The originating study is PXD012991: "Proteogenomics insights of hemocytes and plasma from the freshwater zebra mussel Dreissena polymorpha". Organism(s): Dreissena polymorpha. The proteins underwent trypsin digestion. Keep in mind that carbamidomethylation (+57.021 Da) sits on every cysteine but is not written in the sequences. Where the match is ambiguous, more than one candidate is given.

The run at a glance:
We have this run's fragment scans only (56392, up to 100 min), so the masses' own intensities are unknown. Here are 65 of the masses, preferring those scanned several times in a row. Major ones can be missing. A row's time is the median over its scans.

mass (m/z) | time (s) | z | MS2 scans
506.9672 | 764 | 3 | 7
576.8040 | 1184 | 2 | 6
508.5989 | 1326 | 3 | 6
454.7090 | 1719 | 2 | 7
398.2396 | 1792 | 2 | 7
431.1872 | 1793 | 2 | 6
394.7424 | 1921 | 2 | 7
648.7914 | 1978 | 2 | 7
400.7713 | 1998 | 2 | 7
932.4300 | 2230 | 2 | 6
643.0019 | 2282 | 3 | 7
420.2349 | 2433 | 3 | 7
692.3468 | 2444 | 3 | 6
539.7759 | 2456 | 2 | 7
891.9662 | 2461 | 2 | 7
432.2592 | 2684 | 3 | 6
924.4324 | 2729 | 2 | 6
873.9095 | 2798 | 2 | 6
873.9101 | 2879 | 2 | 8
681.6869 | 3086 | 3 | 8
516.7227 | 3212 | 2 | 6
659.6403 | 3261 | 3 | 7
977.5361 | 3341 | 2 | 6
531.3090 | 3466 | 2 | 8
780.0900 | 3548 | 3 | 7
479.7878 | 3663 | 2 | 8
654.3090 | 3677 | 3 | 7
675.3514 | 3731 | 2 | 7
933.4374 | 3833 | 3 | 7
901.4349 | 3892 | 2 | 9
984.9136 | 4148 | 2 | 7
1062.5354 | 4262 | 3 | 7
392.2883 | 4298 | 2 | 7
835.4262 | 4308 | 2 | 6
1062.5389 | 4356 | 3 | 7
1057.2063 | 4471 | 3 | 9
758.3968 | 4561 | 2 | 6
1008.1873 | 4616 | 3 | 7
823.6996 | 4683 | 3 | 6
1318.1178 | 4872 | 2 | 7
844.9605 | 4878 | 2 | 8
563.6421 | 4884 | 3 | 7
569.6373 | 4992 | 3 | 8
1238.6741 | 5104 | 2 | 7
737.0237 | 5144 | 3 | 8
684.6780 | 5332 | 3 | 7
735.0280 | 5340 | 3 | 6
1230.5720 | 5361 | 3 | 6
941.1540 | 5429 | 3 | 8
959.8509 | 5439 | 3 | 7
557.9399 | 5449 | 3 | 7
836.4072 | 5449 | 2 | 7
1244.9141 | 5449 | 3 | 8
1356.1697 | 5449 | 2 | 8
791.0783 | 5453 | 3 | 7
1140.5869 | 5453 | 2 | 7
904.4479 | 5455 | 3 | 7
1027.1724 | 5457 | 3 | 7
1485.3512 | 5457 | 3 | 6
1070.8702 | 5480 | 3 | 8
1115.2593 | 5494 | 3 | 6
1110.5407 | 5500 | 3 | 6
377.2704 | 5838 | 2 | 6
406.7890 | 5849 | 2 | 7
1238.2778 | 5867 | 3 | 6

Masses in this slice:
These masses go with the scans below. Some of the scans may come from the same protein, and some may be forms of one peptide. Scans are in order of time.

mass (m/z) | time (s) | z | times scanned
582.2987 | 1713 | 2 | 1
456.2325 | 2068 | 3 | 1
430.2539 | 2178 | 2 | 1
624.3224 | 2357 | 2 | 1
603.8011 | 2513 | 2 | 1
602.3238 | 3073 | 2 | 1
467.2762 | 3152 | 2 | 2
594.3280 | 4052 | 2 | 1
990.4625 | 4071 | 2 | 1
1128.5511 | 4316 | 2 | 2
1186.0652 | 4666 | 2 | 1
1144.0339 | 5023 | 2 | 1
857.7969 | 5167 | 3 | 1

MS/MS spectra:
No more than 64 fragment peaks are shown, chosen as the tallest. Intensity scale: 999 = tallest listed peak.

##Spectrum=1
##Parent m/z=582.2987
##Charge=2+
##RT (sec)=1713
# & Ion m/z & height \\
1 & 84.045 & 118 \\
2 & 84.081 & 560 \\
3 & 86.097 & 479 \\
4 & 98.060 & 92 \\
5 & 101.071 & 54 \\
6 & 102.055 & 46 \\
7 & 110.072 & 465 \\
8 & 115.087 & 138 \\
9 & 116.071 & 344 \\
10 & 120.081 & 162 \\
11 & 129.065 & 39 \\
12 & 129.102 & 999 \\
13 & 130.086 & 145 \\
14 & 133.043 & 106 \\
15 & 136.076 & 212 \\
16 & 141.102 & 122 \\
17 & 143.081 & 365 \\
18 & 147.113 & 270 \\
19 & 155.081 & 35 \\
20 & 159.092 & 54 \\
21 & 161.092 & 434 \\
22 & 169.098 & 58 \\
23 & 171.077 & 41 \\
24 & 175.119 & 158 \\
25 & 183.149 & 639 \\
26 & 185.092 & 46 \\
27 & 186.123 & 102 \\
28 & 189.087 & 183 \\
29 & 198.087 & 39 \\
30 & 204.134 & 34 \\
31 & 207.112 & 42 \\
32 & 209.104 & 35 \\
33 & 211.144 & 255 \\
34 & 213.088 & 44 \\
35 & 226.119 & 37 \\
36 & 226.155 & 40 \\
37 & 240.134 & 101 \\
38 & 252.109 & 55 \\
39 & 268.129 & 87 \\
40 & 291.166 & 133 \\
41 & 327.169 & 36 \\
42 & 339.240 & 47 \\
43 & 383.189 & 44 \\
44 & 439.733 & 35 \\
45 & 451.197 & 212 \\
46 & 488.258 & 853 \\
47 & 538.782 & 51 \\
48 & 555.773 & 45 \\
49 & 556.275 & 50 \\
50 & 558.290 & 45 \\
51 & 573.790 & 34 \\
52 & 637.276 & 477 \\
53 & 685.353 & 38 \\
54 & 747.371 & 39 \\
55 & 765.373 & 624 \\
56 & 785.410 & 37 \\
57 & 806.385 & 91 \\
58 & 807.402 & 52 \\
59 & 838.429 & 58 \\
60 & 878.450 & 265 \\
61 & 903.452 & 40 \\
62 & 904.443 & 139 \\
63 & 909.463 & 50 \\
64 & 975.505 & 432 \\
Call: STPIKWCSGK
Confidence: 0.99
Could also be: -
Peak annotations:
* 129.102 = y1-H2O
* 488.258 = y8(2+)
* 183.149 = internal-PI-CO
* 765.373 = y6
* 84.081 = imm(K-NH3)
* 86.097 = imm(L/I)
* 637.276 = y5
* 161.092 = a2
* 975.505 = y8
* 147.113 = y1
* 878.450 = y7
* 211.144 = internal-PI
* 451.197 = y4
* 189.087 = b2
* 130.086 = y1-NH3
* 291.166 = y3
* 133.043 = imm(C(cam))
* 186.123 = y2-H2O
* 268.129 = b3-H2O
* 159.092 = imm(W)
* 538.782 = y9(2+)
* 339.240 = internal-PIK
* 383.189 = y6(2+)
* 171.077 = b2-H2O
* 685.353 = internal-PIKWC
* 439.733 = y7(2+)
* 573.790 = parent-NH3(2+)
* 204.134 = y2

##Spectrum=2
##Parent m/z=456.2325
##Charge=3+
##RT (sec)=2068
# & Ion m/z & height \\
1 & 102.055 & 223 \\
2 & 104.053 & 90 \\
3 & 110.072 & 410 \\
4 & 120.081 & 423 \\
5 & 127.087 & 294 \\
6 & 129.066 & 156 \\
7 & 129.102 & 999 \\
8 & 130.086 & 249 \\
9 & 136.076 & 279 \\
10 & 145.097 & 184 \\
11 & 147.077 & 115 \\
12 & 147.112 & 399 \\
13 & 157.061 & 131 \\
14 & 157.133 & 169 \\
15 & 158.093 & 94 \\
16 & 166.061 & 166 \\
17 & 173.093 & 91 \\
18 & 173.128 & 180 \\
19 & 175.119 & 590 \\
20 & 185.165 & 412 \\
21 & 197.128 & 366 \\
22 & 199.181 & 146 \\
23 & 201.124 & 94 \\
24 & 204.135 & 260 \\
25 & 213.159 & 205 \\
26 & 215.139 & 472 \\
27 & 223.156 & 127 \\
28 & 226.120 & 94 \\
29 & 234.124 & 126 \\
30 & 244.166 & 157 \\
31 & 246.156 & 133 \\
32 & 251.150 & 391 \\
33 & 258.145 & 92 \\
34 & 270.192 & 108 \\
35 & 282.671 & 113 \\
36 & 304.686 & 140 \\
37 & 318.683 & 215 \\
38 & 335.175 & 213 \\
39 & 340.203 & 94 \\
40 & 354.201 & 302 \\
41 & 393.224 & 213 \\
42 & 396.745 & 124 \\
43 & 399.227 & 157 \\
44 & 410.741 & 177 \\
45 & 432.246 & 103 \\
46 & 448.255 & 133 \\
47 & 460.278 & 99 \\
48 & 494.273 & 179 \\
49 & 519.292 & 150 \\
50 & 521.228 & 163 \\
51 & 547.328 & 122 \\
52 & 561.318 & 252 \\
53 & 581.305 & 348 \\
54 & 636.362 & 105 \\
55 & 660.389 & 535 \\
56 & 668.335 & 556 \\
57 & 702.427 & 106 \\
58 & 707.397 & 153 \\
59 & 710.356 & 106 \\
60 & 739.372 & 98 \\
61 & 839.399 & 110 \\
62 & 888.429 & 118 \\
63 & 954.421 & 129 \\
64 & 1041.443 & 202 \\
Call: VLLSDEEYRDK
Confidence: 0.99
Could also be: -
Peak annotations:
* 129.102 = y1-H2O
* 185.165 = a2
* 147.112 = y1
* 581.305 = y4
* 136.076 = imm(Y)
* 130.086 = y1-NH3
* 102.055 = imm(E)
* 213.159 = b2
* 1041.443 = y8
* 521.228 = y8(2+)
* 954.421 = y7
* 839.399 = y6
* 710.356 = y5

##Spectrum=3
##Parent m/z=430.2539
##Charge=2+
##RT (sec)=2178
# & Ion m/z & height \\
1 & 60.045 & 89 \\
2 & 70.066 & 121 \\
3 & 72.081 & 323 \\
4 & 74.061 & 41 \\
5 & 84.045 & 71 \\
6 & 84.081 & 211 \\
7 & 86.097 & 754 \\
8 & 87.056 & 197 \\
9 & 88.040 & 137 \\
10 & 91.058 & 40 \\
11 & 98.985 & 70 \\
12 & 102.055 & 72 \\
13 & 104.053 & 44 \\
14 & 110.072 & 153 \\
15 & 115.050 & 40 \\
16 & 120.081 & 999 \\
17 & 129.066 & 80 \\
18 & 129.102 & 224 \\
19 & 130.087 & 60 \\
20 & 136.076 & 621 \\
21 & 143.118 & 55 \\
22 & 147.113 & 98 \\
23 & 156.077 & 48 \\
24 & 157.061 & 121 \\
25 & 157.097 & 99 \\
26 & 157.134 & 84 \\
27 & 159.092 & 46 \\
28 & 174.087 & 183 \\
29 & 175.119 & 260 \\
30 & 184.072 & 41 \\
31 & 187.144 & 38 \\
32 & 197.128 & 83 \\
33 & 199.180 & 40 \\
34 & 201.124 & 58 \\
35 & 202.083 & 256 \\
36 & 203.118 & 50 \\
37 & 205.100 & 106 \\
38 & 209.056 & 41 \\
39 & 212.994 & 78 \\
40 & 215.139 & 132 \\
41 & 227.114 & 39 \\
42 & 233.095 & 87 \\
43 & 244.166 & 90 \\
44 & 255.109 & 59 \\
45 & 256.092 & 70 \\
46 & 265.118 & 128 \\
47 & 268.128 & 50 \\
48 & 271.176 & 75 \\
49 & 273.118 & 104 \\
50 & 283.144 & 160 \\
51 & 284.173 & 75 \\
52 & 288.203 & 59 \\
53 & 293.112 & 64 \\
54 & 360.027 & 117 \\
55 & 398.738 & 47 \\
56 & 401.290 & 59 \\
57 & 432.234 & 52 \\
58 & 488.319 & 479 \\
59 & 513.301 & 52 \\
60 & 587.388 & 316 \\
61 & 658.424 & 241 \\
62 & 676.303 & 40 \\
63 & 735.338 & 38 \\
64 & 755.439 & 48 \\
Call: NSAVSIIR
Confidence: 0.99
Could also be: -
Peak annotations:
* 86.097 = imm(L/I)
* 488.319 = y4
* 72.081 = imm(V)
* 587.388 = y5
* 175.119 = y1
* 202.083 = b2
* 658.424 = y6
* 87.056 = a1
* 174.087 = a2
* 273.118 = b3
* 60.045 = imm(S)
* 271.176 = y2-NH3
* 256.092 = b3-NH3
* 401.290 = y3
* 255.109 = b3-H2O
* 288.203 = y2
* 184.072 = b2-H2O

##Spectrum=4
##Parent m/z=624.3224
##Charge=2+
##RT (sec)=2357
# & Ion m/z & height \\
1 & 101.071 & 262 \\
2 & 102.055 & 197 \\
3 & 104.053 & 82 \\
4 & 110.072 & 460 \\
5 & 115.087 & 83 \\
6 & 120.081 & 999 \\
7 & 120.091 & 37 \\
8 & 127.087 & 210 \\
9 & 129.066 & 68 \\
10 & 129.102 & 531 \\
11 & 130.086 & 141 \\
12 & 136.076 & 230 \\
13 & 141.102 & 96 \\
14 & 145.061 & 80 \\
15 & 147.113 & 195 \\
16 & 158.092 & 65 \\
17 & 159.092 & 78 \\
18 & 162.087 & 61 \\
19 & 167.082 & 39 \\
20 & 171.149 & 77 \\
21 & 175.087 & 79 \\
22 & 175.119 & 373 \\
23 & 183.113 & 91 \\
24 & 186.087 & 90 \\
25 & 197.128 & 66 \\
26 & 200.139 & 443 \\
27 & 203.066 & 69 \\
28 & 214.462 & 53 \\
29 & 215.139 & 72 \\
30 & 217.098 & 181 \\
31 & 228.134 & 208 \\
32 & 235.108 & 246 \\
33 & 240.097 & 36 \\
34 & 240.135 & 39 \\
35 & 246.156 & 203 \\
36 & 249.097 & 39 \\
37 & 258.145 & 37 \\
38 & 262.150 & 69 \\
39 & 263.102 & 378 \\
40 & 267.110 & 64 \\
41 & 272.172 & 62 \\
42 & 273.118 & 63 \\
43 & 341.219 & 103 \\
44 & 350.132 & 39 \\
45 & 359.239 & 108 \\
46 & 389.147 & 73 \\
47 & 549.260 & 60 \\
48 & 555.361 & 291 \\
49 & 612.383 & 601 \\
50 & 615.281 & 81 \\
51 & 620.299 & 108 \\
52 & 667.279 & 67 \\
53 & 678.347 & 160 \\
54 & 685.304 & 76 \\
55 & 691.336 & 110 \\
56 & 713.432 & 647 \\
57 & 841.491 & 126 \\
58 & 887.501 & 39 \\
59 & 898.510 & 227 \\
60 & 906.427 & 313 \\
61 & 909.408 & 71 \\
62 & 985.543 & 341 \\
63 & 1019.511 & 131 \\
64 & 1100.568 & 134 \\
Call: FDSGQTGPVIAR
Confidence: 0.99
Could also be: -
Peak annotations:
* 120.081 = imm(F)
* 713.432 = y7
* 612.383 = y6
* 263.102 = b2
* 175.119 = y1
* 985.543 = y10
* 555.361 = y5
* 101.071 = imm(Q)
* 235.108 = a2
* 898.510 = y9
* 246.156 = y2
* 1100.568 = y11
* 841.491 = y8
* 359.239 = y3
* 186.087 = internal-GQ
* 145.061 = internal-SG
* 389.147 = b4-H2O
* 203.066 = internal-DS
* 197.128 = internal-PV
* 158.092 = y1-NH3
* 273.118 = internal-SGQ
* 350.132 = b3
Probably co-isolated: NLISQAATGESR [z=2] - b2 228.134, y2 262.150, b3 341.219, y5 549.260, y6 620.299, y7 691.336, y9 906.427, y10 1019.511

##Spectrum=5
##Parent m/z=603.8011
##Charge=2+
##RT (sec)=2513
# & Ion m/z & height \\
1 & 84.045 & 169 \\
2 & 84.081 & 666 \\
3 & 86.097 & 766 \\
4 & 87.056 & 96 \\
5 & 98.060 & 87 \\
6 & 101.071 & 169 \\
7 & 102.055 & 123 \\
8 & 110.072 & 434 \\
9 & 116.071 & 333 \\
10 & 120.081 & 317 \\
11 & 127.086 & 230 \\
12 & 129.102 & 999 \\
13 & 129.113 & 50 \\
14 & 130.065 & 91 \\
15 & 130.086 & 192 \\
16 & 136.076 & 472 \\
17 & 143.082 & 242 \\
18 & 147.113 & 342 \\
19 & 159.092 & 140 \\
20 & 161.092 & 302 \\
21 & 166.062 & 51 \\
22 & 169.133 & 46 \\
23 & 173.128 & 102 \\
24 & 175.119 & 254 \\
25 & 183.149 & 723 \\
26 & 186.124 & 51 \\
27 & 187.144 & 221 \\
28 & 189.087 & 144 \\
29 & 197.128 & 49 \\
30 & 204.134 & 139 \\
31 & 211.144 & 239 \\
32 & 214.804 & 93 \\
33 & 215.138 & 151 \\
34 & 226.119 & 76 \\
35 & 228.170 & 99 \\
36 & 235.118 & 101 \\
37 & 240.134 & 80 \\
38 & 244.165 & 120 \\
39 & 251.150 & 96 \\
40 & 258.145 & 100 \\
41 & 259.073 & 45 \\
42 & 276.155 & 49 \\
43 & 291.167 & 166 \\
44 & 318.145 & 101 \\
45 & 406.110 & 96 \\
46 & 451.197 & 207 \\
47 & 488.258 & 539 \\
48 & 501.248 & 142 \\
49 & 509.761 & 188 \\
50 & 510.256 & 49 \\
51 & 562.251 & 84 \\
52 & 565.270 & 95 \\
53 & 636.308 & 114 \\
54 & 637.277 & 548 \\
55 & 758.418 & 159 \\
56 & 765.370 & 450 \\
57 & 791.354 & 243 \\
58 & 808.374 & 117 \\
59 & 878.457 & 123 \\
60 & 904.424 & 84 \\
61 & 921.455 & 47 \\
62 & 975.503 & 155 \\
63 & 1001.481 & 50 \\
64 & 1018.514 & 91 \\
Relative to scan 1, the neutral mass is about 43.00 Da heavier. Recurring here: that scan's b2, y1, y2, y3, y4 and y5. Moved by the same mass, divided by the ion's charge: that scan's y6 to 808.374, y7 to 921.455, y8 to 1018.514, y8(2+) to 509.761.
Call: STPIK[Carbamyl]WCSGK
Confidence: 0.70
Could also be: [Carbamyl]-STPIKWCSGK - 0.10
Too few site-determining ions to place the modification firmly.
Peak annotations, assuming the first:
* 129.102 = y1-H2O
* 86.097 = imm(L/I)
* 84.081 = imm(K-NH3)
* 637.277 = y5
* 147.113 = y1
* 161.092 = a2
* 791.354 = y6-NH3
* 451.197 = y4
* 130.086 = y1-NH3
* 509.761 = y8(2+)
* 291.167 = y3
* 189.087 = b2
* 501.248 = y8-NH3(2+)
* 159.092 = imm(W)
* 204.134 = y2
* 808.374 = y6
* 258.145 = a3
* 1018.514 = y8
* 186.124 = y2-H2O
* 1001.481 = y8-NH3
* 921.455 = y7

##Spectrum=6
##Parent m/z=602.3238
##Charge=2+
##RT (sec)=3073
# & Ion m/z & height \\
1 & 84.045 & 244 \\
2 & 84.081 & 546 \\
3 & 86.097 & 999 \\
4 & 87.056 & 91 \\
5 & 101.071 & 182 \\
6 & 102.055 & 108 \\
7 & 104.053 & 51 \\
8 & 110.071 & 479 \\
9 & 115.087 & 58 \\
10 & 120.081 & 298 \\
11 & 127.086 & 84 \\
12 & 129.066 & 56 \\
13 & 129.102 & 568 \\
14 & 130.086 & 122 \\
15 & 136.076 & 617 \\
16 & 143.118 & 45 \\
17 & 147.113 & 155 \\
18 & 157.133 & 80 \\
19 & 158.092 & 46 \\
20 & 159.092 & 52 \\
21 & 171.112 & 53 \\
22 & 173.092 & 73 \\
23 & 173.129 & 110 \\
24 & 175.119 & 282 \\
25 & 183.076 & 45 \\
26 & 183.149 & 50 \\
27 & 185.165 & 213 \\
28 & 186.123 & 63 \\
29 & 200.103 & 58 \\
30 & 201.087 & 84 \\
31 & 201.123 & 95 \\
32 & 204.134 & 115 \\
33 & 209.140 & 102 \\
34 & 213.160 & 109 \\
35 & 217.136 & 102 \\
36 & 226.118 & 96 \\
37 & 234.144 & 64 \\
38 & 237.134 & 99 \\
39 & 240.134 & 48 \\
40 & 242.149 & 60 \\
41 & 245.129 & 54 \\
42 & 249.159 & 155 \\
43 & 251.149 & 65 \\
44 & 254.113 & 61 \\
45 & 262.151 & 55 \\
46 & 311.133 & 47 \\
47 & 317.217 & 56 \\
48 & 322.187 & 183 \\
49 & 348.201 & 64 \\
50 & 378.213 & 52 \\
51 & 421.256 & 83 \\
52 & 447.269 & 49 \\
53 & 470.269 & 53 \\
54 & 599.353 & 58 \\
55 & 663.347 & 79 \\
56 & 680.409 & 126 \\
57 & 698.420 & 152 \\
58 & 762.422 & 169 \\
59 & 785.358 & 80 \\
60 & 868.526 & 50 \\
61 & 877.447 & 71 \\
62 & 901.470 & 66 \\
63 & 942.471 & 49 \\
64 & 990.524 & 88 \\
Call: EAAGIVVEM[Oxidation]IR
Confidence: 0.90
Could also be: -
Peak annotations:
* 86.097 = imm(L/I)
* 175.119 = y1
* 84.045 = imm(E-H2O)
* 762.422 = y6
* 698.420 = y6-CH4SO
* 102.055 = a1
* 201.087 = b2
* 663.347 = y5
* 173.092 = a2
* 254.113 = b3-H2O
* 242.149 = internal-AGI
* 200.103 = internal-AAG
* 599.353 = y5-CH4SO
* 104.053 = imm(M)
* 868.526 = y8-CH4SO
* 311.133 = b4-H2O
* 158.092 = y1-NH3
* 183.076 = b2-H2O

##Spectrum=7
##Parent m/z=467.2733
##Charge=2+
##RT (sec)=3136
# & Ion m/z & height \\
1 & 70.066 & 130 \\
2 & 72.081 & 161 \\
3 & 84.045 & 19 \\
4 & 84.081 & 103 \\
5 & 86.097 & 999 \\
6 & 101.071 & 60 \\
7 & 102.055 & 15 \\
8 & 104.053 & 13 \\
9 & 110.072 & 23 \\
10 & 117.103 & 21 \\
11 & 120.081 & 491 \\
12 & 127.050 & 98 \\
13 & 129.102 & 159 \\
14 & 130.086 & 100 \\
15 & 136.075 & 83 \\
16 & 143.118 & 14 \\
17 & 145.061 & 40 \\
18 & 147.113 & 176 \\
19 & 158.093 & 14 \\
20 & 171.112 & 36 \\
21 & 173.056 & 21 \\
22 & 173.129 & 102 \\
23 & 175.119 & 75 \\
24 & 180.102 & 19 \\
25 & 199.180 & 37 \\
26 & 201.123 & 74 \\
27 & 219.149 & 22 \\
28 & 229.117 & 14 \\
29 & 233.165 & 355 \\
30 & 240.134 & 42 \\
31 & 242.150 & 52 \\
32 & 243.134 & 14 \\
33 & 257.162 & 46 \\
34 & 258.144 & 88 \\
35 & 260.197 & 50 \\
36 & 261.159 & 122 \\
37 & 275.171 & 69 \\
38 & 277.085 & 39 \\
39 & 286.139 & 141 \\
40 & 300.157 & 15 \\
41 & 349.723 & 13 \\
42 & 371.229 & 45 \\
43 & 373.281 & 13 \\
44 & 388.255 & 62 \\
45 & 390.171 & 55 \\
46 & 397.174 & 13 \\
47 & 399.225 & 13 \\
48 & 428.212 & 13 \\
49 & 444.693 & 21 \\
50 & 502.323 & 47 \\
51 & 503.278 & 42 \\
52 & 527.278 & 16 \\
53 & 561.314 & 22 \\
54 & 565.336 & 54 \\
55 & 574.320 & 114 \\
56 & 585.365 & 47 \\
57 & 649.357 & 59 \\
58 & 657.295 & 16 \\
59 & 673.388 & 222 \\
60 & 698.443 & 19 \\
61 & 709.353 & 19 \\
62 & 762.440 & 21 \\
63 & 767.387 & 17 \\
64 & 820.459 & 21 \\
Call: LFVADLQK
Confidence: 0.99
Could also be: -
Peak annotations:
* 86.097 = imm(L/I)
* 120.081 = imm(F)
* 233.165 = a2
* 673.388 = y6
* 147.113 = y1
* 72.081 = imm(V)
* 129.102 = y1-H2O
* 286.139 = internal-VAD
* 261.159 = b2
* 574.320 = y5
* 84.081 = imm(K-NH3)
* 130.086 = y1-NH3
* 258.144 = y2-NH3
* 201.123 = internal-DL-CO
* 275.171 = y2
* 388.255 = y3
* 101.071 = imm(Q)
* 242.150 = internal-LQ
* 257.162 = y2-H2O
* 371.229 = y3-NH3
* 503.278 = y4
* 171.112 = internal-VA
* 820.459 = y7
* 84.045 = imm(Q-NH3)
* 300.157 = internal-ADL
* 229.117 = internal-DL
* 143.118 = internal-VA-CO
* 399.225 = internal-VADL
* 428.212 = internal-ADLQ

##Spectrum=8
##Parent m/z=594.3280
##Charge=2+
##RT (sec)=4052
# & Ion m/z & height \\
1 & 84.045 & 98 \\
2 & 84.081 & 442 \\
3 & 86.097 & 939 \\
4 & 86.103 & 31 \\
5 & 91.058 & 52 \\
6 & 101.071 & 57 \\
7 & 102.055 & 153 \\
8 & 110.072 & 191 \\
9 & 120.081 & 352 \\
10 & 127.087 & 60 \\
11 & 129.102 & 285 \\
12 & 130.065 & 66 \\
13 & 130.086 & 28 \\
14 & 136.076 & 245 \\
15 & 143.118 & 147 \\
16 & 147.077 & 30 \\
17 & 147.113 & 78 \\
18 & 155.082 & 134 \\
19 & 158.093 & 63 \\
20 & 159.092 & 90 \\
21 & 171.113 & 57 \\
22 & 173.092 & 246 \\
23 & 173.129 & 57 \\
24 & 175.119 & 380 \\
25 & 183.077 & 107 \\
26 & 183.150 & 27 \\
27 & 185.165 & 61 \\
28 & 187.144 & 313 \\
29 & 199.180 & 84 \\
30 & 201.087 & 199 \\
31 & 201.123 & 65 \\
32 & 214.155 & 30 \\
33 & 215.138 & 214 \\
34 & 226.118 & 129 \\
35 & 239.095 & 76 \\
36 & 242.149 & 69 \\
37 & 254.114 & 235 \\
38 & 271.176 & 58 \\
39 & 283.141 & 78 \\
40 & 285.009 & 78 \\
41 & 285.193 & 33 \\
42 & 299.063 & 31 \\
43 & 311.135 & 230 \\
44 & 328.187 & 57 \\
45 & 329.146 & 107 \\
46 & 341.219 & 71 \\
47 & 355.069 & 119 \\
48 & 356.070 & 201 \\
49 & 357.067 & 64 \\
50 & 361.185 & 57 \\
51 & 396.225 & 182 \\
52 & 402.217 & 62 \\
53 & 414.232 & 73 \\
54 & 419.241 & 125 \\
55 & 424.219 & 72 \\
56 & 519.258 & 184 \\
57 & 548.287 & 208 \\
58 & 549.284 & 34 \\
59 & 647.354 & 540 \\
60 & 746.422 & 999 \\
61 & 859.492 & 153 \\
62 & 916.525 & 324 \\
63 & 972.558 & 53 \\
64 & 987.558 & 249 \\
Relative to scan 6, the neutral mass is about 15.99 Da lighter. Shared peaks include that scan's b2 and y1. Shifted by that mass: that scan's y5 to 647.354, y6 to 746.422.
Call: EAAGIVVEMIR
Confidence: 0.99
Could also be: -
Peak annotations:
* 746.422 = y6
* 86.097 = imm(L/I)
* 647.354 = y5
* 175.119 = y1
* 916.525 = y8
* 987.558 = y9
* 173.092 = a2
* 254.114 = b3-H2O
* 311.135 = b4-H2O
* 548.287 = y4
* 201.087 = b2
* 102.055 = a1
* 859.492 = y7
* 143.118 = internal-GI-CO
* 419.241 = y3
* 329.146 = b4
* 183.077 = b2-H2O
* 84.045 = imm(E-H2O)
* 424.219 = b5-H2O
* 341.219 = internal-AGIV
* 242.149 = internal-AGI
* 158.093 = y1-NH3
* 402.217 = y3-NH3
* 271.176 = y2-NH3
* 328.187 = internal-VVE
* 171.113 = internal-GI

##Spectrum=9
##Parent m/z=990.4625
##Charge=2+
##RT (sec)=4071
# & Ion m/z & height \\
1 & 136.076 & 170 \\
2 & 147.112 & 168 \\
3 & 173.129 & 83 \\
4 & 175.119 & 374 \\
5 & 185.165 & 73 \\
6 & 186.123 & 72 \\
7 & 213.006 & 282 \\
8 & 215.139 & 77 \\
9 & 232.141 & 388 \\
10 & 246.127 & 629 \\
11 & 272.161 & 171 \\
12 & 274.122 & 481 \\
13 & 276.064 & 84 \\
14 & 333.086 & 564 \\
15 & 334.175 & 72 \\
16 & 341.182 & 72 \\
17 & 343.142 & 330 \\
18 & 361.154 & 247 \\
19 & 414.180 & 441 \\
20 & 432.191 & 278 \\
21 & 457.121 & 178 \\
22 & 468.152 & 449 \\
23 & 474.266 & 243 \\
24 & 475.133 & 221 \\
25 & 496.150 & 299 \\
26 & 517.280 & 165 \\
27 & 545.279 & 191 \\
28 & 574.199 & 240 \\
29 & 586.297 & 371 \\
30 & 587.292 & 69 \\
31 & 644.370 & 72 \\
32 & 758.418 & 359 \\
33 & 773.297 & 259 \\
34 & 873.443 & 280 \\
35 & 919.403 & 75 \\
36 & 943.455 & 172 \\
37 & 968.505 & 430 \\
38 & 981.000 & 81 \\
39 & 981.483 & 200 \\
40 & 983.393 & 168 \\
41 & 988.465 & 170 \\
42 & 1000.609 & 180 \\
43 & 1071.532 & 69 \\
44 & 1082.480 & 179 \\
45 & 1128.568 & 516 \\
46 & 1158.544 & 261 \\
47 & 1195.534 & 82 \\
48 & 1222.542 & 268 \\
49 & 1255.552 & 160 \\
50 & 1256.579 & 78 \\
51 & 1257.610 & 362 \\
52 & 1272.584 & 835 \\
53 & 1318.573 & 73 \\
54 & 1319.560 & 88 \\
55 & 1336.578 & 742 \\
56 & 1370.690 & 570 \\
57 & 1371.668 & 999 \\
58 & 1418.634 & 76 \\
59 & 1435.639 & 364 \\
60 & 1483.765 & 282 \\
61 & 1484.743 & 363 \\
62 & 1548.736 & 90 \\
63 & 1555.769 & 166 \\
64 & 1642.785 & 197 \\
Call: CLSALVNSM[Oxidation]DDNGLLEGR
Confidence: 0.99
Could also be: -
Peak annotations:
* 1272.584 = y12-CH4SO
* 1336.578 = y12
* 246.127 = a2
* 274.122 = b2
* 414.180 = b4-H2O
* 232.141 = y2
* 175.119 = y1
* 1435.639 = y13
* 1484.743 = y14-CH4SO
* 758.418 = y7
* 343.142 = b3-H2O
* 873.443 = y8
* 432.191 = b4
* 1222.542 = y11
* 1158.544 = y11-CH4SO
* 361.154 = b3
* 474.266 = y4
* 545.279 = b5
* 272.161 = internal-LSA
* 988.465 = y9
* 1555.769 = y15-CH4SO
* 517.280 = a5
* 1548.736 = y14
* 1319.560 = y12-NH3
* 1418.634 = y13-NH3
* 1318.573 = y12-H2O
* 644.370 = y6

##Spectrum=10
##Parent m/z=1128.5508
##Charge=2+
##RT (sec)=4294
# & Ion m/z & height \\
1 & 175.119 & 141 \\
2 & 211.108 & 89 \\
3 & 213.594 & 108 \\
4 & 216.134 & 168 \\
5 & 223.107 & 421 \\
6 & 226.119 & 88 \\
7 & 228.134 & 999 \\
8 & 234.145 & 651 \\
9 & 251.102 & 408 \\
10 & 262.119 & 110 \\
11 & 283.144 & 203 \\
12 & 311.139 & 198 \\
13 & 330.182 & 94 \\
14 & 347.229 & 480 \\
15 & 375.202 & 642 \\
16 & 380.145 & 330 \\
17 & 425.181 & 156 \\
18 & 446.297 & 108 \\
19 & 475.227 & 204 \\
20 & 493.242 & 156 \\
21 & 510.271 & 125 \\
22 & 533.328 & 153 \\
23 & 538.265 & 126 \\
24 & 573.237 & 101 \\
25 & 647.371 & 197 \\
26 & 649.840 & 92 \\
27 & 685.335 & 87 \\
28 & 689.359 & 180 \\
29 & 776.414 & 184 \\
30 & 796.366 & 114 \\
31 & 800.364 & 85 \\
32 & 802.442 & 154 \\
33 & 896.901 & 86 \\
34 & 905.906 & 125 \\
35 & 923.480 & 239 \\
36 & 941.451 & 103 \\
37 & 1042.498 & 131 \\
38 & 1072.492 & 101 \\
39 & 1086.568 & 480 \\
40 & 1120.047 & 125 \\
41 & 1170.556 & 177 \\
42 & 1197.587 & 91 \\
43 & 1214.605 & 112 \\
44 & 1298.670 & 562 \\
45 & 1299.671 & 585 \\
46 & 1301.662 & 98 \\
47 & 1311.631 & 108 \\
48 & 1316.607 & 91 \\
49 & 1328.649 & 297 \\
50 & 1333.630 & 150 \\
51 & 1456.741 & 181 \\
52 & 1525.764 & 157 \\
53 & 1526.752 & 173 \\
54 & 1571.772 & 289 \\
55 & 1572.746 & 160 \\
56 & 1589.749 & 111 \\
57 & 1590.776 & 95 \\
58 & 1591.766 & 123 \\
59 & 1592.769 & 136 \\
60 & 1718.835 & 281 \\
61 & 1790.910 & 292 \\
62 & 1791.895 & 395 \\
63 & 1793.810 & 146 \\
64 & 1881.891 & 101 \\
Call: INFYFDKNQYFENSVISK
Confidence: 0.99
Could also be: -
Peak annotations:
* 228.134 = b2
* 234.145 = y2
* 375.202 = b3
* 347.229 = y3
* 1328.649 = y11
* 1571.772 = y13
* 1718.835 = y14
* 923.480 = y8
* 283.144 = internal-FY-CO
* 311.139 = internal-FY
* 647.371 = y6
* 776.414 = y7
* 1456.741 = y12
* 1170.556 = b9
* 216.134 = y2-H2O
* 425.181 = internal-NFY
* 533.328 = y5
* 1333.630 = b10
* 1042.498 = b8
* 538.265 = b4
* 905.906 = b14(2+)
* 1120.047 = parent-NH3(2+)
* 510.271 = a4
* 796.366 = b12-H2O(2+)
* 1214.605 = y10
* 262.119 = internal-NF
* 1311.631 = y11-NH3
* 446.297 = y4
* 941.451 = y15(2+)
* 1881.891 = y15
* 573.237 = internal-FYFD
* 1197.587 = y10-NH3
* 211.108 = b2-NH3
* 685.335 = b5
* 896.901 = b14-H2O(2+)
* 800.364 = b6

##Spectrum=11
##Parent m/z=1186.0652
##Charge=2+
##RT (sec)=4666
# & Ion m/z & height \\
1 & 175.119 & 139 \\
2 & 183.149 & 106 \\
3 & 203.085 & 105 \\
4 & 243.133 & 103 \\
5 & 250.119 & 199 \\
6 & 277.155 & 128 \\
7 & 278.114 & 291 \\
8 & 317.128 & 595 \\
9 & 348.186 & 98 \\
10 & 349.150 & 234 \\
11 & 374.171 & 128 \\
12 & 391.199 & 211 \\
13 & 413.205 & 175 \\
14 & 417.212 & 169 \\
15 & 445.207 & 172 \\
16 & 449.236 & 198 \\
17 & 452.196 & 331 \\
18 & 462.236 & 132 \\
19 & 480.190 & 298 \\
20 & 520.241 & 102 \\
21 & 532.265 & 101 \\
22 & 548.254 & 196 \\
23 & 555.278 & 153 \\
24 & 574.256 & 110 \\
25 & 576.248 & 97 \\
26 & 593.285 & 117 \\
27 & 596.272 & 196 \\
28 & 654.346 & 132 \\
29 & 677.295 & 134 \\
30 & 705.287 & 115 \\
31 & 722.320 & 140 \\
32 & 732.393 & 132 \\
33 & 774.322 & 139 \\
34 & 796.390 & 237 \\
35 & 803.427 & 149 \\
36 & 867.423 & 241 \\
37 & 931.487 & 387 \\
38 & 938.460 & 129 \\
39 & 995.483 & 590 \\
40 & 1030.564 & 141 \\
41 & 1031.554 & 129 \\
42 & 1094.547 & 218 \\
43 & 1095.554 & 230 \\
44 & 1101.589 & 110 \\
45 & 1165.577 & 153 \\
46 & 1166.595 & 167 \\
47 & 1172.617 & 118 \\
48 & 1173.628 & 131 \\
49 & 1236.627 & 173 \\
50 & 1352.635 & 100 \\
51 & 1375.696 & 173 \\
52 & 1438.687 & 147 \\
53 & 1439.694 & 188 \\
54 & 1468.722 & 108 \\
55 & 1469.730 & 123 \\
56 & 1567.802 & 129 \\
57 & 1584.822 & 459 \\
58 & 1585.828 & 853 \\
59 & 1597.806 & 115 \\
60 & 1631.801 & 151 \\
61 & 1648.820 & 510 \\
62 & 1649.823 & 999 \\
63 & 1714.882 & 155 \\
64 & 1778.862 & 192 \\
Call: GCTRPSDWTGSVPIIEEFYR with an M+1 precursor
Confidence: 0.55
Could also be: -
Peak annotations:
* 596.272 = y4-H2O
* 175.119 = y1
* 774.322 = b7

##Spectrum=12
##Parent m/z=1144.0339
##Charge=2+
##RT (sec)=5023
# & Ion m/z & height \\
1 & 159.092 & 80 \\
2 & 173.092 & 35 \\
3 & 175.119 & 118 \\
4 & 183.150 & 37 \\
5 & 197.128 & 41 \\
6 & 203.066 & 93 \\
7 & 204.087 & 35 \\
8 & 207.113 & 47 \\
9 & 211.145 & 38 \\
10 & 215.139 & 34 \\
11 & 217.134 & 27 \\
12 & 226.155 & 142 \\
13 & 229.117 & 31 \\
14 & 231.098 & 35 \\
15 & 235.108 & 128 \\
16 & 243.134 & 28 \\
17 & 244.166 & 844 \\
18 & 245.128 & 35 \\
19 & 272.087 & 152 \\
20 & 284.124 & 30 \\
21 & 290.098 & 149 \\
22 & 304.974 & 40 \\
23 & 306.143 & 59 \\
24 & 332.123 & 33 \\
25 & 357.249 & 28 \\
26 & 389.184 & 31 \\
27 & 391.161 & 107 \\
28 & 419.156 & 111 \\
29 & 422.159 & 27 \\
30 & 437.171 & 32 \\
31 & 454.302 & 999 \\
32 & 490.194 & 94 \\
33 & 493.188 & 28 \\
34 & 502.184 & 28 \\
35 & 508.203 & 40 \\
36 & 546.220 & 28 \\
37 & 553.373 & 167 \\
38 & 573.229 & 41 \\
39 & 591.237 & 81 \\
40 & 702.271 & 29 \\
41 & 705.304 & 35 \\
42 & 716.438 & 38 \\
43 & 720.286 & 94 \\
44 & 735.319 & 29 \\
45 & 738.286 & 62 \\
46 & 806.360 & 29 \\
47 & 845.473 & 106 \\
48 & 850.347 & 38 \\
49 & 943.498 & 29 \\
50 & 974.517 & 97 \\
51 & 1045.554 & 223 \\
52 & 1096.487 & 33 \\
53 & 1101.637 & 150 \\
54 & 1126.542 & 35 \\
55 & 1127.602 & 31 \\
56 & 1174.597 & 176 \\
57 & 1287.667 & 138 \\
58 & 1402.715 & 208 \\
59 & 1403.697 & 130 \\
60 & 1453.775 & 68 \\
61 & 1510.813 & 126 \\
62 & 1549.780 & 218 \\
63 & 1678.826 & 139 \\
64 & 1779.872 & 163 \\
Call: SDSFATEFDLEAEEYVPLPK
Confidence: 0.99
Could also be: -
Peak annotations:
* 454.302 = y4
* 244.166 = y2
* 1045.554 = y9
* 1549.780 = y13
* 1402.715 = y12
* 1174.597 = y10
* 553.373 = y5
* 1779.872 = y15
* 272.087 = b3-H2O
* 290.098 = b3
* 226.155 = y2-H2O
* 1678.826 = y14
* 1287.667 = y11
* 235.108 = internal-SF
* 419.156 = b4-H2O
* 845.473 = y7
* 974.517 = y8
* 720.286 = b7-H2O
* 490.194 = b5-H2O
* 203.066 = b2
* 591.237 = b6-H2O
* 738.286 = b7
* 306.143 = internal-SFA
* 207.113 = internal-SF-CO
* 197.128 = internal-VP
* 508.203 = b5
* 716.438 = y6
* 211.145 = internal-PL
* 183.150 = internal-PL-CO
* 231.098 = internal-TE
* 173.092 = internal-AT
* 215.139 = internal-LE-CO
* 437.171 = b4
* 229.117 = internal-DL
* 243.134 = internal-LE
* 357.249 = y3
* 422.159 = internal-EEY

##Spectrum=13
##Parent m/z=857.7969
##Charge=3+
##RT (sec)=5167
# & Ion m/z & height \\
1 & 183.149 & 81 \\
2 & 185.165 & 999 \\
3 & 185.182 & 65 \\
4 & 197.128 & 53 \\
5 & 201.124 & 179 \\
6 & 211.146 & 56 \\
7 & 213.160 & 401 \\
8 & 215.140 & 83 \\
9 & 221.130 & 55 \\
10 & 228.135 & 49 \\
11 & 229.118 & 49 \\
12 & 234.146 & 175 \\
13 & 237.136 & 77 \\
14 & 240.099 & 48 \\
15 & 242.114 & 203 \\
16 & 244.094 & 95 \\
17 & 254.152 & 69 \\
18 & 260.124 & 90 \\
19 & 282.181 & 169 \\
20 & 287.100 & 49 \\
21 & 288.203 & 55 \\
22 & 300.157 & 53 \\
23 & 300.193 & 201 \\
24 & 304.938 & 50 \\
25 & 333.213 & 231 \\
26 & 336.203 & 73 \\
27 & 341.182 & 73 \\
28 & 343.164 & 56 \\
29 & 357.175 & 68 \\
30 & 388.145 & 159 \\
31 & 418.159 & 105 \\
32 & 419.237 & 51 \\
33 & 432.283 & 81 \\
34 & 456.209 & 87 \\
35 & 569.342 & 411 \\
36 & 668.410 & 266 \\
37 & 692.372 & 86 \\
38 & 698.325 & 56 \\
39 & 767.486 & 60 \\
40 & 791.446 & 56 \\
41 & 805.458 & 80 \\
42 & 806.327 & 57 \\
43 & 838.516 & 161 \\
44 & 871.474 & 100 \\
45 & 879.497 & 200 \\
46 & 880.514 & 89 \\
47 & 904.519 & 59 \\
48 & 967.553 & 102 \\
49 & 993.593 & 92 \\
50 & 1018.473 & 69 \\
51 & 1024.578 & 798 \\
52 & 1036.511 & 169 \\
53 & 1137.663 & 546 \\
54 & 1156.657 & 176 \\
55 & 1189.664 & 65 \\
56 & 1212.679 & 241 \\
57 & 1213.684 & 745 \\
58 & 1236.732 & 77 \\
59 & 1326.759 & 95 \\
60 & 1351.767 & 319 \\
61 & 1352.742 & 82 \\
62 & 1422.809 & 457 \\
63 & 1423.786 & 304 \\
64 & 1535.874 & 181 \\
Call: VISATFSSNEIADVLGEAVVHVVSK
Confidence: 0.99
Could also be: -
Peak annotations:
* 185.165 = a2
* 1024.578 = y10
* 1137.663 = y11
* 1422.809 = y14
* 569.342 = y5
* 213.160 = b2
* 1351.767 = y13
* 668.410 = y6
* 333.213 = y3
* 242.114 = internal-SAT-H2O
* 300.193 = b3
* 1535.874 = y15
* 201.124 = internal-IS
* 234.146 = y2
* 282.181 = b3-H2O
* 1036.511 = b10
* 838.516 = y8
* 418.159 = internal-SSNE
* 967.553 = y9
* 244.094 = internal-NE
* 260.124 = internal-SAT
* 432.283 = y4
* 237.136 = internal-VH
* 1236.732 = y12
* 336.203 = internal-VVH
* 1018.473 = b10-H2O
* 357.175 = internal-NEI
* 767.486 = y7
* 300.157 = internal-IAD

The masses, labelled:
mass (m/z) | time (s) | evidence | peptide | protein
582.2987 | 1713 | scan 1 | STPIKWCSGK | SET protein (A0A9D4FEH6)
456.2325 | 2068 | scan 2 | VLLSDEEYRDK | Transglutaminase-like domain-containing protein (A0A9D4EDV7)
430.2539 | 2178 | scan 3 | NSAVSIIR | Transglutaminase-like domain-containing protein (A0A9D4EDV7)
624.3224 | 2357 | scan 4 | FDSGQTGPVIAR | CNH domain-containing protein (A0A9D4KZR8)
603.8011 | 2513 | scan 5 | STPIK[Carbamyl]WCSGK (uncertain) | SET protein (A0A9D4FEH6), if the peptide is right
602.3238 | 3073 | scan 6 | EAAGIVVEM[Oxidation]IR | RuvB-like helicase (A0A9D4JLG3)
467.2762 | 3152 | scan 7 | LFVADLQK | Exportin-2 (A0A9D4BBY9)
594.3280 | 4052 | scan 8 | EAAGIVVEMIR | RuvB-like helicase (A0A9D4JLG3)
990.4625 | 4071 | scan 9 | CLSALVNSM[Oxidation]DDNGLLEGR | Transglutaminase-like domain-containing protein (A0A9D4EDV7)
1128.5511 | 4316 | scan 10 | INFYFDKNQYFENSVISK | SET protein (A0A9D4FEH6)
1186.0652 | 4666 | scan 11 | GCTRPSDWTGSVPIIEEFYR with an M+1 precursor (uncertain) | Transglutaminase-like domain-containing protein (A0A9D4EDV7), if the peptide is right
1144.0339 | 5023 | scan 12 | SDSFATEFDLEAEEYVPLPK | RuvB-like helicase (A0A9D4JLG3)
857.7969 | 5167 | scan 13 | VISATFSSNEIADVLGEAVVHVVSK | Transglutaminase-like domain-containing protein (A0A9D4EDV7)

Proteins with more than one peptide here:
- Scans 1 and 10: 2 peptides of SET protein (DPMN_149812, A0A9D4FEH6). These scans cover residues 99-116 and 130-139 of its 312 residues. Scan 5 may belong here too.
- Scans 2, 3, 9 and 13: 4 peptides of Transglutaminase-like domain-containing protein (DPMN_180250, A0A9D4EDV7). These scans cover residues 25-35, 257-282 and 711-735 of its 839 residues. Scan 11 may belong here too.
- Scans 6, 8 and 12: 2 peptides of RuvB-like helicase (DPMN_117986, A0A9D4JLG3). These scans cover residues 47-57 and 206-225 of its 456 residues.